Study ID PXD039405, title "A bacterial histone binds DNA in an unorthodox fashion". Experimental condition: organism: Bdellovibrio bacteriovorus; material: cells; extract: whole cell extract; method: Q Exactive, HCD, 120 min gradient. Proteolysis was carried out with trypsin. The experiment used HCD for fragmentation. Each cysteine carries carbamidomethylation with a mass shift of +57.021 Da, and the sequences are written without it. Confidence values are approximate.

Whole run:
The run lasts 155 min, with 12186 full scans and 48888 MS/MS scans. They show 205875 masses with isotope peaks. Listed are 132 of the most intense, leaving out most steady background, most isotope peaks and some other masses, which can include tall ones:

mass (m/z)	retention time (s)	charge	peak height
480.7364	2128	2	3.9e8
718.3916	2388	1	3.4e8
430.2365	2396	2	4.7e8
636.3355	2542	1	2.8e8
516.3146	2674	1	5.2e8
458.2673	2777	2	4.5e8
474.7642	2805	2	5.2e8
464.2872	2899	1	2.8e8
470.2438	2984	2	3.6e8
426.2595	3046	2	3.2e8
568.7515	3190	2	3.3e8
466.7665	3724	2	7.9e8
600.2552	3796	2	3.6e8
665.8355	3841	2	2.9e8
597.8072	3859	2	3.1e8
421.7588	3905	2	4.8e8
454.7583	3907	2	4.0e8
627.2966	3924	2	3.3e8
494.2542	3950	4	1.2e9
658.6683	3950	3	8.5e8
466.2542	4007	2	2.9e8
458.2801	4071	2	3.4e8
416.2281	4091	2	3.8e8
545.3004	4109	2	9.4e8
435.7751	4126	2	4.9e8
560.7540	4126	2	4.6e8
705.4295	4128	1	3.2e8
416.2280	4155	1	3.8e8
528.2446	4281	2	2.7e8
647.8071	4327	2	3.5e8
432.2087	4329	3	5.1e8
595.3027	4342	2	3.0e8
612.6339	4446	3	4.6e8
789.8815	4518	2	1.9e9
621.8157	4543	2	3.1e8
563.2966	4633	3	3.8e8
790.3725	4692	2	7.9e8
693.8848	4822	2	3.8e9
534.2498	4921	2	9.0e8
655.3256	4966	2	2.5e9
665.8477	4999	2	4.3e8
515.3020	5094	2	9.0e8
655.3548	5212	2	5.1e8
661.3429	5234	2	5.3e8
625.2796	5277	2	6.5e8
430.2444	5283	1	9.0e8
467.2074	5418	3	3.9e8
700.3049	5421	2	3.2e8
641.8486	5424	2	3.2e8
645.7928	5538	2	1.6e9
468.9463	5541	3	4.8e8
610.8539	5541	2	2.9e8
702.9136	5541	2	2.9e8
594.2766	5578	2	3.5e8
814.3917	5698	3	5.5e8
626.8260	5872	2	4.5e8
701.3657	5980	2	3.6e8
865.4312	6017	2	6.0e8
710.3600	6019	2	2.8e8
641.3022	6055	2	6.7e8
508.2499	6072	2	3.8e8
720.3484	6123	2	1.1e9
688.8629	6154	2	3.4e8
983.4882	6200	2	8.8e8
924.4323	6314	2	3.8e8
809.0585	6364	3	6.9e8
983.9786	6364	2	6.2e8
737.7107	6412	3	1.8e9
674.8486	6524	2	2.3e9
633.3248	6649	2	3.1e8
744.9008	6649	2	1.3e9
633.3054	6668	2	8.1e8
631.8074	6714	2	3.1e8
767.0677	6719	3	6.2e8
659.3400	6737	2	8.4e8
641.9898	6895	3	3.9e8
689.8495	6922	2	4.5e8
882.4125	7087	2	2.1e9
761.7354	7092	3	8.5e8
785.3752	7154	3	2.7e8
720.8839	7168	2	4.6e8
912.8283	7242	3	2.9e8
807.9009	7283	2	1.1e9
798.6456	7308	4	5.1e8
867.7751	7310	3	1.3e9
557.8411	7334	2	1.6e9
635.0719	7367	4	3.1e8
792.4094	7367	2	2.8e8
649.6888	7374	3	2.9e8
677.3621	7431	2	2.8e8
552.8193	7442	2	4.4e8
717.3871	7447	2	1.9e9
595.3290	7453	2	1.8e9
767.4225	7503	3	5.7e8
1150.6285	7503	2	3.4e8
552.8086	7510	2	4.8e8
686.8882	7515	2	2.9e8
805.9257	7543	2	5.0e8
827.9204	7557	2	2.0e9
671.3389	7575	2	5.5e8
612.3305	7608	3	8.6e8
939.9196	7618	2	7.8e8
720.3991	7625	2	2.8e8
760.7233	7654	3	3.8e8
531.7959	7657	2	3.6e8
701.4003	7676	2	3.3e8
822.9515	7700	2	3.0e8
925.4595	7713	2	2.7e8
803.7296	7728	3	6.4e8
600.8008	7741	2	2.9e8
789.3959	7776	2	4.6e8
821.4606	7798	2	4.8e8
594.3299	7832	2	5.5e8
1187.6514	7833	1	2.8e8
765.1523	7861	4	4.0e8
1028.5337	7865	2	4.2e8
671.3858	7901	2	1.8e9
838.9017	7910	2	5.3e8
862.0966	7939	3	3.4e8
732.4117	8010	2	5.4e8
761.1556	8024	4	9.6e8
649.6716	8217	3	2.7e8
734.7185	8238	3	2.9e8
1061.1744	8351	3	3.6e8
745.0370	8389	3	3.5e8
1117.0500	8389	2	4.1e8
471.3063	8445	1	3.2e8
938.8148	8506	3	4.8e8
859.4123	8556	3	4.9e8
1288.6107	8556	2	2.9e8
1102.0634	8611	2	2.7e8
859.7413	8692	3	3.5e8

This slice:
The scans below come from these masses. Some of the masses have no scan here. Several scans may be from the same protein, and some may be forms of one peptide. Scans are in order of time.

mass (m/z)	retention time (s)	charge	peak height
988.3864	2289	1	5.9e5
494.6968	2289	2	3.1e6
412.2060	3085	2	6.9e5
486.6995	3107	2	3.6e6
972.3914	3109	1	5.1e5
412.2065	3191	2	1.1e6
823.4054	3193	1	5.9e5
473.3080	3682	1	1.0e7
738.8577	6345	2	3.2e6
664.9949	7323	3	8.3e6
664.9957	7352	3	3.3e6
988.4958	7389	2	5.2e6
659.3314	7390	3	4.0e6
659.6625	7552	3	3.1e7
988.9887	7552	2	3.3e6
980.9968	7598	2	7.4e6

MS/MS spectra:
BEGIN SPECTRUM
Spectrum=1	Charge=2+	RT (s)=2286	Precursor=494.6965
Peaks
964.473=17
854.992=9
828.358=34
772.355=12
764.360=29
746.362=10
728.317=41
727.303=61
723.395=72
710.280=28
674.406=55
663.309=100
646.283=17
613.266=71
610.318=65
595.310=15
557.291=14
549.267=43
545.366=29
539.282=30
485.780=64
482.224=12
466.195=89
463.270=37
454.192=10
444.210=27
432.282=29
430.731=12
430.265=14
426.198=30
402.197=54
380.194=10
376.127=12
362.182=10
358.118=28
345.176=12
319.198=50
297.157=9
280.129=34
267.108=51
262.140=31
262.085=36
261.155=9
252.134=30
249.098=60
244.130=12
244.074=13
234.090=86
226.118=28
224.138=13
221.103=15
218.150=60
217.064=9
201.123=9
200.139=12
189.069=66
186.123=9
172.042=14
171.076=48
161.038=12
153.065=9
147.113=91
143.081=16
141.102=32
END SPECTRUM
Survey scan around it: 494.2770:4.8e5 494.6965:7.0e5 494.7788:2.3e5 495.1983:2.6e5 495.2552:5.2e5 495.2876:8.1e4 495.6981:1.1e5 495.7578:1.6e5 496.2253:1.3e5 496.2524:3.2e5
Peak identities: 147.113 = y1 +K, 262.140 = y2 +D, 466.195 = y4 +GM[Oxidation], 613.266 = y5 +F, 727.303 = y6 +N, 828.358 = y7 +T, 262.085 = b2 +CT, 376.127 = b3 +N, 244.130 = y2-H2O, 345.176 = y3-CH4SO, 402.197 = y4-CH4SO, 549.267 = y5-CH4SO, 663.309 = y6-CH4SO, 710.280 = y6-NH3, 764.360 = y7-CH4SO, 244.074 = b2-H2O, 358.118 = b3-H2O, 234.090 = a2
What it could be:
1. CTNFGM[Oxidation]DK: 99%
Protein: Propionyl-CoA carboxylase beta chain (pccB, Q6MGR4)

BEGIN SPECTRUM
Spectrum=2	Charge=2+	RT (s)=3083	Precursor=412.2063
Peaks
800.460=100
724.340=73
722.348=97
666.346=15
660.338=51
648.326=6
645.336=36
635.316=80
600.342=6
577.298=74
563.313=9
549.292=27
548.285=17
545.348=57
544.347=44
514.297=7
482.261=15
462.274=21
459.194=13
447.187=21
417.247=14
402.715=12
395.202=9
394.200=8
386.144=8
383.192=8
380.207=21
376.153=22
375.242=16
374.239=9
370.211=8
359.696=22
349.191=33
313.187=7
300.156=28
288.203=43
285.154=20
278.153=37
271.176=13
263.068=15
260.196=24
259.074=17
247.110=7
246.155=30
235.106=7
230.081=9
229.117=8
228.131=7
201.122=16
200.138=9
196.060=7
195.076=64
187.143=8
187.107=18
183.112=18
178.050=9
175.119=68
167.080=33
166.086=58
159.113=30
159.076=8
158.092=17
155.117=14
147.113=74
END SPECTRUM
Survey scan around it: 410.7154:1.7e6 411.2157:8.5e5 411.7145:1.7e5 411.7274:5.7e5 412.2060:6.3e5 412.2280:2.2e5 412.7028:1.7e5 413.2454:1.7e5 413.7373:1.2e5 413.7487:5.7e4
Peak identities: 147.113 = y1 +K, 278.153 = y2 +M, 349.191 = y3 +A, 462.274 = y4 +L, 577.298 = y5 +D, 724.340 = y6 +M[Oxidation], 247.110 = b2 +VM[Oxidation], 660.338 = y6-CH4SO, 183.112 = b2-CH4SO, 482.261 = b5-CH4SO, 380.207 = prec-CH4SO²⁺
What it could be:
1. VM[Oxidation]DLAMK: 99%
Protein: Propionyl-CoA carboxylase beta chain (pccB, Q6MGR4)

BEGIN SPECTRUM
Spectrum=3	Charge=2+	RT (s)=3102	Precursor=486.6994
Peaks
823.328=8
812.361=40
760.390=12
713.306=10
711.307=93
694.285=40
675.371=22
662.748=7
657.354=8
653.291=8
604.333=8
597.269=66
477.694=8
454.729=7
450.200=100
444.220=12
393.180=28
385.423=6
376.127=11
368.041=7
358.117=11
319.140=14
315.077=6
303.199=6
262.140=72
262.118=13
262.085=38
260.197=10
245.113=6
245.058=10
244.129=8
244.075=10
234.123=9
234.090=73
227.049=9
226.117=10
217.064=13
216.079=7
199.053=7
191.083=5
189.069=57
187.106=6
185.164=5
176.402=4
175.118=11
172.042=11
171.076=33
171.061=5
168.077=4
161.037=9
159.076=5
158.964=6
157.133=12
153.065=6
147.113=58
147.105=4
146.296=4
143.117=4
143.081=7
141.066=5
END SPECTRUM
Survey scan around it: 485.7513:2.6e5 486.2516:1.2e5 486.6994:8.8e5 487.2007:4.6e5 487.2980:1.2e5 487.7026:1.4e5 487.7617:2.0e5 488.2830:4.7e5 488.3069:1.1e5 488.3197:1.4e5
Compared with scan 1, the neutral mass is about 15.99 Da lighter. Recurring here: scan 1's b2, b3, y1 and y2. Moved by the same mass: that scan's y4 to 450.200, y5 to 597.269, y6 to 711.307, y7 to 812.361.
Peak identities: 147.113 = y1 +K, 262.140 = y2 +D, 393.180 = y3 +M, 450.200 = y4 +G, 597.269 = y5 +F, 711.307 = y6 +N, 812.361 = y7 +T, 262.085 = b2 +CT, 376.127 = b3 +N, 244.129 = y2-H2O, 245.113 = y2-NH3, 694.285 = y6-NH3, 244.075 = b2-H2O, 358.117 = b3-H2O, 234.090 = a2, 477.694 = prec-H2O²⁺, 189.069 = internal GM, 234.123 = internal NF-CO, 262.118 = internal NF, 319.140 = internal NFG
What it could be:
1. CTNFGMDK: 99%
Protein: Propionyl-CoA carboxylase beta chain (pccB, Q6MGR4)

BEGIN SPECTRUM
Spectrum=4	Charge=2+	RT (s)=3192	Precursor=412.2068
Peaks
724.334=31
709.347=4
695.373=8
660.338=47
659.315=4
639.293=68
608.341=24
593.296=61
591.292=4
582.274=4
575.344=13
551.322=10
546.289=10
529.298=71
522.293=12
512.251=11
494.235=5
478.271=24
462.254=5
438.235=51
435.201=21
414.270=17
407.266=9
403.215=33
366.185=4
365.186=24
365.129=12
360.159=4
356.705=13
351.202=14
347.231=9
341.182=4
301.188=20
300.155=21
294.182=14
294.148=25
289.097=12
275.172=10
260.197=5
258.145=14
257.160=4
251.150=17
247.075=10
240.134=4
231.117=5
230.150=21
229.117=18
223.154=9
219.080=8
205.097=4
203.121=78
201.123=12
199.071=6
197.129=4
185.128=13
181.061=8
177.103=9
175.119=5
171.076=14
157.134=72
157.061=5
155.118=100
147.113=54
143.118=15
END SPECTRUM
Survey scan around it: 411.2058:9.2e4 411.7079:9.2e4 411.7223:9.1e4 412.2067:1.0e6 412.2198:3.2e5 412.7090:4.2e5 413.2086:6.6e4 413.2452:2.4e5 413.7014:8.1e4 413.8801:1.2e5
Peak identities: 147.113 = y1 +K, 294.148 = y2 +M[Oxidation], 365.186 = y3 +A, 478.271 = y4 +L, 593.296 = y5 +D, 724.334 = y6 +M, 231.117 = b2 +VM, 230.150 = y2-CH4SO, 301.188 = y3-CH4SO, 414.270 = y4-CH4SO, 529.298 = y5-CH4SO, 660.338 = y6-CH4SO, 512.251 = b5-H2O, 203.121 = a2, 300.155 = internal DLA, 360.159 = internal MDL
What it could be:
1. VMDLAM[Oxidation]K: 90%
2. VMDLSMK: 10%
Protein: Propionyl-CoA carboxylase beta chain (pccB, Q6MGR4)
Looks chimeric with: QSGLSGFK (2+), giving 294.182 = y2, 351.202 = y3, 438.235 = y4, 551.322 = y5, 608.341 = y6, 695.373 = y7

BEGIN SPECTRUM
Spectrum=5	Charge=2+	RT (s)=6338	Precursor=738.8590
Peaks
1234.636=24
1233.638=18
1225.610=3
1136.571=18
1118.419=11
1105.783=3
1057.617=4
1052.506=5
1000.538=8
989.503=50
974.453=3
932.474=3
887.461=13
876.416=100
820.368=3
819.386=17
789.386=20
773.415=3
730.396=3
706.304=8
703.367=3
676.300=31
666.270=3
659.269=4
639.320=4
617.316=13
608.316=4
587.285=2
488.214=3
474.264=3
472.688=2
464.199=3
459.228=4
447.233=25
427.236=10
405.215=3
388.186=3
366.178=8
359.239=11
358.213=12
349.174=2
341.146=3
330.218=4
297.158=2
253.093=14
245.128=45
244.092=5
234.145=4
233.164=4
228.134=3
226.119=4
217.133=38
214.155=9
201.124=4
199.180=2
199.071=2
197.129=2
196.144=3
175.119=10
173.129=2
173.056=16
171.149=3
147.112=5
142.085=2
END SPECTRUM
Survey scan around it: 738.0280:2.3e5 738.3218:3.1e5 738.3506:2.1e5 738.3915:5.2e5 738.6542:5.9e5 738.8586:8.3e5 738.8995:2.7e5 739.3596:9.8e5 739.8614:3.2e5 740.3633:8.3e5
Peak identities: 175.119 = y1 +R, 447.233 = y5, 676.300 = y7 +ND, 789.386 = y8 +I, 876.416 = y9 +S, 989.503 = y10 +I, 1136.571 = y11 +F, 1233.638 = y12 +P, 617.316 = y12²⁺, 173.056 = b2 +N[Deamidated]G, 244.092 = b3 +A, 341.146 = b4 +P, 488.214 = b5 +F, 659.269 = y7-NH3, 608.316 = y12-H2O²⁺, 173.129 = internal IS-CO, 201.124 = internal IS, 217.133 = internal PF-CO, 226.119 = internal GAP, 228.134 = internal IN, 245.128 = internal PF, 358.213 = internal PFI, 1234.636 = y12 M+1
What it could be:
1. N[Deamidated]GAPFISINDSGGAR: 98%
Protein: Propionyl-CoA carboxylase beta chain (pccB, Q6MGR4)

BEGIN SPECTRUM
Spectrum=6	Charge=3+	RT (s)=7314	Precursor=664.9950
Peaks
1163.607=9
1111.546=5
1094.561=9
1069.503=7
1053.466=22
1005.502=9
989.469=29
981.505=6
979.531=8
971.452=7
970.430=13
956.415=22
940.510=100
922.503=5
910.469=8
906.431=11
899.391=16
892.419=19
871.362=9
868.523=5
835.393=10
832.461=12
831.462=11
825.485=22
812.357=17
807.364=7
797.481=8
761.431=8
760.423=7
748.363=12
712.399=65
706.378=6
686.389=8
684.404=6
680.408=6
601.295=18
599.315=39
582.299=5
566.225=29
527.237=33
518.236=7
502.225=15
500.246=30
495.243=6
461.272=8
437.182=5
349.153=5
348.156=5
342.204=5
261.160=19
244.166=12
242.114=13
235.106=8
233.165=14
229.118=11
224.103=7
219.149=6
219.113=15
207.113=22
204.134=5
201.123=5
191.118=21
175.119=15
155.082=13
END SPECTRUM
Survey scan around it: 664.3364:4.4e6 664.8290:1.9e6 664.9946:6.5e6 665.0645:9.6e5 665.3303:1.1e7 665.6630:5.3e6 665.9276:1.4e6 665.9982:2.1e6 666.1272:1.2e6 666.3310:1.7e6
Peak identities: 175.119 = y1 +R, 437.182 = y3 +M[Oxidation]D, 566.225 = y4 +E, 812.357 = y6 +FV, 899.391 = y7 +S, 956.415 = y8 +G, 1053.466 = y9 +P, 527.237 = y9²⁺, 500.246 = b4, 599.315 = b5 +V, 712.399 = b6 +L, 825.485 = b7 +L, 940.510 = b8 +D, 502.225 = y4-CH4SO, 601.295 = y5-CH4SO, 748.363 = y6-CH4SO, 835.393 = y7-CH4SO, 892.419 = y8-CH4SO, 989.469 = y9-CH4SO, 518.236 = y9-H2O²⁺, 242.114 = b4-NH3²⁺, 922.503 = b8-H2O, 1163.607 = b11-H2O, 684.404 = a6, 155.082 = internal PG, 201.123 = internal LD-CO, 229.118 = internal LD, 342.204 = internal LLD
What it could be:
1. ERVDVLLDPGSFVEM[Oxidation]DR: 99%
Protein: Propionyl-CoA carboxylase beta chain (pccB, Q6MGR4)
Looks chimeric with: SFNFAEAVSGIGK (2+), giving 204.134 = y2, 235.106 = b2, 349.153 = b3, 461.272 = y5, 760.423 = y8, 831.462 = y9

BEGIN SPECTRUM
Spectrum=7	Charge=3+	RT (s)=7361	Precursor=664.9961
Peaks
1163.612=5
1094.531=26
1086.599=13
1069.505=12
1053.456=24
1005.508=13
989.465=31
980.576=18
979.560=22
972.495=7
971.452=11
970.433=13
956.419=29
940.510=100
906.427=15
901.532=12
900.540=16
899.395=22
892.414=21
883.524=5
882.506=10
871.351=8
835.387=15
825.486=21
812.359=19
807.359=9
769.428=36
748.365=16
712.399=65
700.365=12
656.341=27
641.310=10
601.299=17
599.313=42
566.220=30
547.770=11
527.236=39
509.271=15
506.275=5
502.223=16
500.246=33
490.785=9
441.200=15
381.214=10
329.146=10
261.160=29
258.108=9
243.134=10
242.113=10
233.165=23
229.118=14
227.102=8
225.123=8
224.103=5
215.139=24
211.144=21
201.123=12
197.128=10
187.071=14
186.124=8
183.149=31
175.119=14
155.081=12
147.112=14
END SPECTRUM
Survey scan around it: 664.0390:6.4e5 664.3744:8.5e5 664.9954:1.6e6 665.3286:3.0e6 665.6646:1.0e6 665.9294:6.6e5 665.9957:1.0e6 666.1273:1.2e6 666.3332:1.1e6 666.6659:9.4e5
The same precursor as scan 6. Shared peaks include that scan's b8, y1, y4, y6, y7, y8, y9 and y9²⁺.
Peak identities: 175.119 = y1 +R, 566.220 = y4 +EM[Oxidation]D, 812.359 = y6 +FV, 899.395 = y7 +S, 956.419 = y8 +G, 1053.456 = y9 +P, 527.236 = y9²⁺, 500.246 = b4, 599.313 = b5 +V, 712.399 = b6 +L, 825.486 = b7 +L, 940.510 = b8 +D, 502.223 = y4-CH4SO, 748.365 = y6-CH4SO, 441.200 = y7-H2O²⁺, 892.414 = y8-CH4SO, 989.465 = y9-CH4SO, 242.113 = b4-NH3²⁺, 1163.612 = b11-H2O, 656.341 = b12-NH3²⁺, 155.081 = internal PG, 201.123 = internal LD-CO, 229.118 = internal LD
What it could be:
1. ERVDVLLDPGSFVEM[Oxidation]DR: 99%
Protein: Propionyl-CoA carboxylase beta chain (pccB, Q6MGR4)

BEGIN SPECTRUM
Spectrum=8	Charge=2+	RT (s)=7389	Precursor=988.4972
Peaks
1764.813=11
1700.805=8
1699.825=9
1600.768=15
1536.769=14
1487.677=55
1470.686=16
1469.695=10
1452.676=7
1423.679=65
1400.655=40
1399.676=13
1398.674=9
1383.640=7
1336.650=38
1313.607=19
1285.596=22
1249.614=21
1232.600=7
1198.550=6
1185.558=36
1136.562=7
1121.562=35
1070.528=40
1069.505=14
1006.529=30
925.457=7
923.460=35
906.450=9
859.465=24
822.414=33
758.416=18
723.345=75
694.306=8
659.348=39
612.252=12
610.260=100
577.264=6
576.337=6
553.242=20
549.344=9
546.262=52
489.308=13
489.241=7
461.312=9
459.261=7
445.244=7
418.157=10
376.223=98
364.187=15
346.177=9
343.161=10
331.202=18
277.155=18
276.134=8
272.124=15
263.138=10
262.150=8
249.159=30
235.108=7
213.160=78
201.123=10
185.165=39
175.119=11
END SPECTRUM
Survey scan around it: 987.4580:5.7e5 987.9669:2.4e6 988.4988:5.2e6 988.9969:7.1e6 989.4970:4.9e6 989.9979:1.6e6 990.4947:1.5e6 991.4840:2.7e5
Peak identities: 175.119 = y1 +R, 262.150 = y2 +S, 553.242 = y5 +GSM[Oxidation], 610.260 = y6 +G, 723.345 = y7 +I, 822.414 = y8 +V, 923.460 = y9 +T, 1070.528 = y10 +F, 1185.558 = y11 +D, 1313.607 = y12 +Q, 1400.655 = y13 +S, 1487.677 = y14 +S, 1600.768 = y15 +L, 213.160 = b2 +LV, 376.223 = b3 +Y, 489.308 = b4 +L, 576.337 = b5 +S, 906.450 = b8 +SQD, 489.241 = y5-CH4SO, 546.262 = y6-CH4SO, 659.348 = y7-CH4SO, 758.416 = y8-CH4SO, 859.465 = y9-CH4SO, 1006.529 = y10-CH4SO, 1121.562 = y11-CH4SO, 1249.614 = y12-CH4SO, 1336.650 = y13-CH4SO, 1423.679 = y14-CH4SO, 1536.769 = y15-CH4SO, 1699.825 = y16-CH4SO, 1136.562 = b10-H2O, 185.165 = a2, 461.312 = a4, 201.123 = internal LS, 249.159 = internal YL-CO, 263.138 = internal VY, 277.155 = internal YL, 346.177 = internal YLS-H2O, 364.187 = internal YLS, 418.157 = internal SSQD
What it could be:
1. LVYLSSQDFTVIGGSM[Oxidation]SR: 99%
Protein: Propionyl-CoA carboxylase beta chain (pccB, Q6MGR4)

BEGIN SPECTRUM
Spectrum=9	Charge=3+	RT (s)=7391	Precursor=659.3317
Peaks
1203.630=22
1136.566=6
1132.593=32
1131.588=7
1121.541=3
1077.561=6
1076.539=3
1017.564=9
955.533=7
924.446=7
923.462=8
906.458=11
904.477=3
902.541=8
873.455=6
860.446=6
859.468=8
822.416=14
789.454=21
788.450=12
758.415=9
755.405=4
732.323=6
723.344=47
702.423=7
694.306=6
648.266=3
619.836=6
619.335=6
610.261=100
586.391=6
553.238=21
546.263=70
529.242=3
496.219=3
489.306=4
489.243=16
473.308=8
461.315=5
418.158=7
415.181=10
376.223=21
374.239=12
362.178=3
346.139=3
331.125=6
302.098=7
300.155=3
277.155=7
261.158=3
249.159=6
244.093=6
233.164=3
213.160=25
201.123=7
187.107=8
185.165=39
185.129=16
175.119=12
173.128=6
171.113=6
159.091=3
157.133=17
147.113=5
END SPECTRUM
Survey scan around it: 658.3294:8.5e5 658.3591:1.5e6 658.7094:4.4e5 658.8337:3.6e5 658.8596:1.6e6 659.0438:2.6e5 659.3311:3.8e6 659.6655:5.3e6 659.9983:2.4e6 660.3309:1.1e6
Same neutral mass as scan 8, in a different charge state and at about the same time. Shared peaks include scan 8's b4, b8, y1, y5, y6, y7, y8 and y9.
Peak identities: 175.119 = y1 +R, 496.219 = y4 +SM[Oxidation]S, 553.238 = y5 +G, 610.261 = y6 +G, 723.344 = y7 +I, 362.178 = y7²⁺, 822.416 = y8 +V, 923.462 = y9 +T, 213.160 = b2 +LV, 376.223 = b3 +Y, 489.306 = b4 +L, 906.458 = b8, 489.243 = y5-CH4SO, 546.263 = y6-CH4SO, 758.415 = y8-CH4SO, 859.468 = y9-CH4SO, 1136.566 = b10-H2O, 185.165 = a2, 461.315 = a4, 171.113 = internal IG, 173.128 = internal LS-CO, 201.123 = internal LS, 244.093 = internal QD, 249.159 = internal YL-CO, 277.155 = internal YL, 331.125 = internal SQD, 418.158 = internal SSQD
What it could be:
1. LVYLSSQDFTVIGGSM[Oxidation]SR: 99%
Protein: Propionyl-CoA carboxylase beta chain (pccB, Q6MGR4)
Looks chimeric with: IADDLSDIVGGIK (2+), giving 147.113 = y1, 185.129 = b2, 300.155 = b3, 374.239 = y4, 415.181 = b4, 473.308 = y5, 586.391 = y6, 788.450 = y8, 1131.588 = y11

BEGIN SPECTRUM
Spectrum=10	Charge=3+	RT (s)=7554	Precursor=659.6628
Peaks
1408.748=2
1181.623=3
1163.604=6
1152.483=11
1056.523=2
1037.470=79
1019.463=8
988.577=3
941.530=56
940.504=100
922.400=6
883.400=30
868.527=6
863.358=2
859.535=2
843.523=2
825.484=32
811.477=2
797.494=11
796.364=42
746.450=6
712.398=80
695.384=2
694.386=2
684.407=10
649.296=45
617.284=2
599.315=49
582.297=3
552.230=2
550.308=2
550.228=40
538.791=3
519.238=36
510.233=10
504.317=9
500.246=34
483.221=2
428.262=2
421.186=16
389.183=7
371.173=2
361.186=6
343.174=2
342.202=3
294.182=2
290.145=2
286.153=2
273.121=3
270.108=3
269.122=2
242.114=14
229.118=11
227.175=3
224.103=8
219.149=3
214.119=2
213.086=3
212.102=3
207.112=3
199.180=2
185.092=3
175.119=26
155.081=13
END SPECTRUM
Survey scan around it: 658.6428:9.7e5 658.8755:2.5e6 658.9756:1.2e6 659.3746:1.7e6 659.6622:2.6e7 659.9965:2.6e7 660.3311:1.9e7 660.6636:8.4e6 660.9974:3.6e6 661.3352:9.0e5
Relative to scan 6, the neutral mass is about 16.00 Da lighter. Shared peaks include that scan's b4, b5, b6, b7, b8 and y1. Shifted by that mass: that scan's y3 to 421.186, y4 to 550.228, y6 to 796.364, y7 to 883.400, y9 to 1037.470.
Peak identities: 175.119 = y1 +R, 290.145 = y2 +D, 421.186 = y3 +M, 550.228 = y4 +E, 649.296 = y5 +V, 796.364 = y6 +F, 883.400 = y7 +S, 1037.470 = y9 +PG, 519.238 = y9²⁺, 286.153 = b2 +ER, 500.246 = b4 +VD, 599.315 = b5 +V, 712.398 = b6 +L, 825.484 = b7 +L, 940.504 = b8 +D, 1181.623 = b11 +PGS, 273.121 = y2-NH3, 922.400 = y8-H2O, 1019.463 = y9-H2O, 510.233 = y9-H2O²⁺, 269.122 = b2-NH3, 483.221 = b4-NH3, 242.114 = b4-NH3²⁺, 694.386 = b6-H2O, 538.791 = b10-H2O²⁺, 1163.604 = b11-H2O, 684.407 = a6, 155.081 = internal PG, 185.092 = internal DP-CO, 199.180 = internal LL-CO, 213.086 = internal DP, 227.175 = internal LL, 229.118 = internal LD, 270.108 = internal DPG, 342.202 = internal LLD, 389.183 = internal PGSF
What it could be:
1. ERVDVLLDPGSFVEMDR: 99%
Protein: Propionyl-CoA carboxylase beta chain (pccB, Q6MGR4)

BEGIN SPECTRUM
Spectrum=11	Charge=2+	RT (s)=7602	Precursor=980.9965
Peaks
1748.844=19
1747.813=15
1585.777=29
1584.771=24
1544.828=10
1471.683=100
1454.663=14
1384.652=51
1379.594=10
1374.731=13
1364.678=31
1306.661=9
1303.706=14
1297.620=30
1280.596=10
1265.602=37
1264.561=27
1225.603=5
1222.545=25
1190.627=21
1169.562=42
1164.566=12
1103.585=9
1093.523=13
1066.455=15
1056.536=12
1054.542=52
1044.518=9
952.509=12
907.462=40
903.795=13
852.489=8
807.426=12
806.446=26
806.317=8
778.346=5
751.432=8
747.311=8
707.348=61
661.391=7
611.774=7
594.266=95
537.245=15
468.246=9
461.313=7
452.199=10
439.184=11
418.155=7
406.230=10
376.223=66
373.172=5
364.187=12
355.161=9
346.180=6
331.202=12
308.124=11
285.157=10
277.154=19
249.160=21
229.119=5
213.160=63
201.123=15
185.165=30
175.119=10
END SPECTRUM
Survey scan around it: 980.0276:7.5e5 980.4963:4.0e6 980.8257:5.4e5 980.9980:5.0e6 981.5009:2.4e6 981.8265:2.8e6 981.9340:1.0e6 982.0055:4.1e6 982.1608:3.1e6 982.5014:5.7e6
Peak identities: 175.119 = y1 +R, 537.245 = y5, 594.266 = y6 +G, 707.348 = y7 +I, 907.462 = y9 +TV, 1054.542 = y10 +F, 1169.562 = y11 +D, 1297.620 = y12 +Q, 1384.652 = y13 +S, 1471.683 = y14 +S, 1584.771 = y15 +L, 213.160 = b2 +LV, 376.223 = b3 +Y, 1280.596 = y12-NH3, 1454.663 = y14-NH3, 185.165 = a2, 201.123 = internal LS, 249.160 = internal YL-CO, 277.154 = internal YL, 364.187 = internal YLS, 418.155 = internal SSQD, 1585.777 = y15 M+1
What it could be:
1. LVYLSSQDFTVIGGSMSR with an M+1 precursor: 99%
Protein: Propionyl-CoA carboxylase beta chain (pccB, Q6MGR4)

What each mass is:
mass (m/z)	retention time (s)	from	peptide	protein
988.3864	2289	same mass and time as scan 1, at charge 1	CTNFGM[Oxidation]DK	pccB
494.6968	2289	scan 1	CTNFGM[Oxidation]DK	pccB
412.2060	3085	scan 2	VM[Oxidation]DLAMK	pccB
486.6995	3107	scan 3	CTNFGMDK	pccB
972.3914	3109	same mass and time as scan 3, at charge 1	CTNFGMDK	pccB
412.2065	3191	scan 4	VMDLAM[Oxidation]K	pccB
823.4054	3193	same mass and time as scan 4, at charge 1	VMDLAM[Oxidation]K	pccB
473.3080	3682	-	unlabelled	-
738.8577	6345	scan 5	N[Deamidated]GAPFISINDSGGAR	pccB
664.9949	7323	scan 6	ERVDVLLDPGSFVEM[Oxidation]DR	pccB
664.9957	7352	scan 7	ERVDVLLDPGSFVEM[Oxidation]DR	pccB
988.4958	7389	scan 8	LVYLSSQDFTVIGGSM[Oxidation]SR	pccB
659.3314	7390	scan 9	LVYLSSQDFTVIGGSM[Oxidation]SR	pccB
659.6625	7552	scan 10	ERVDVLLDPGSFVEMDR	pccB
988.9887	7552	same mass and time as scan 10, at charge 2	ERVDVLLDPGSFVEMDR	pccB
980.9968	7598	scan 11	LVYLSSQDFTVIGGSMSR with an M+1 precursor	pccB

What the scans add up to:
- Scans 1, 2, 3, 4, 5, 6, 7, 8, 9, 10 and 11: 5 peptides of Propionyl-CoA carboxylase beta chain (pccB, Q6MGR4). These scans cover residues 45-61, 67-74, 93-110 and 119-140 of its 522 residues.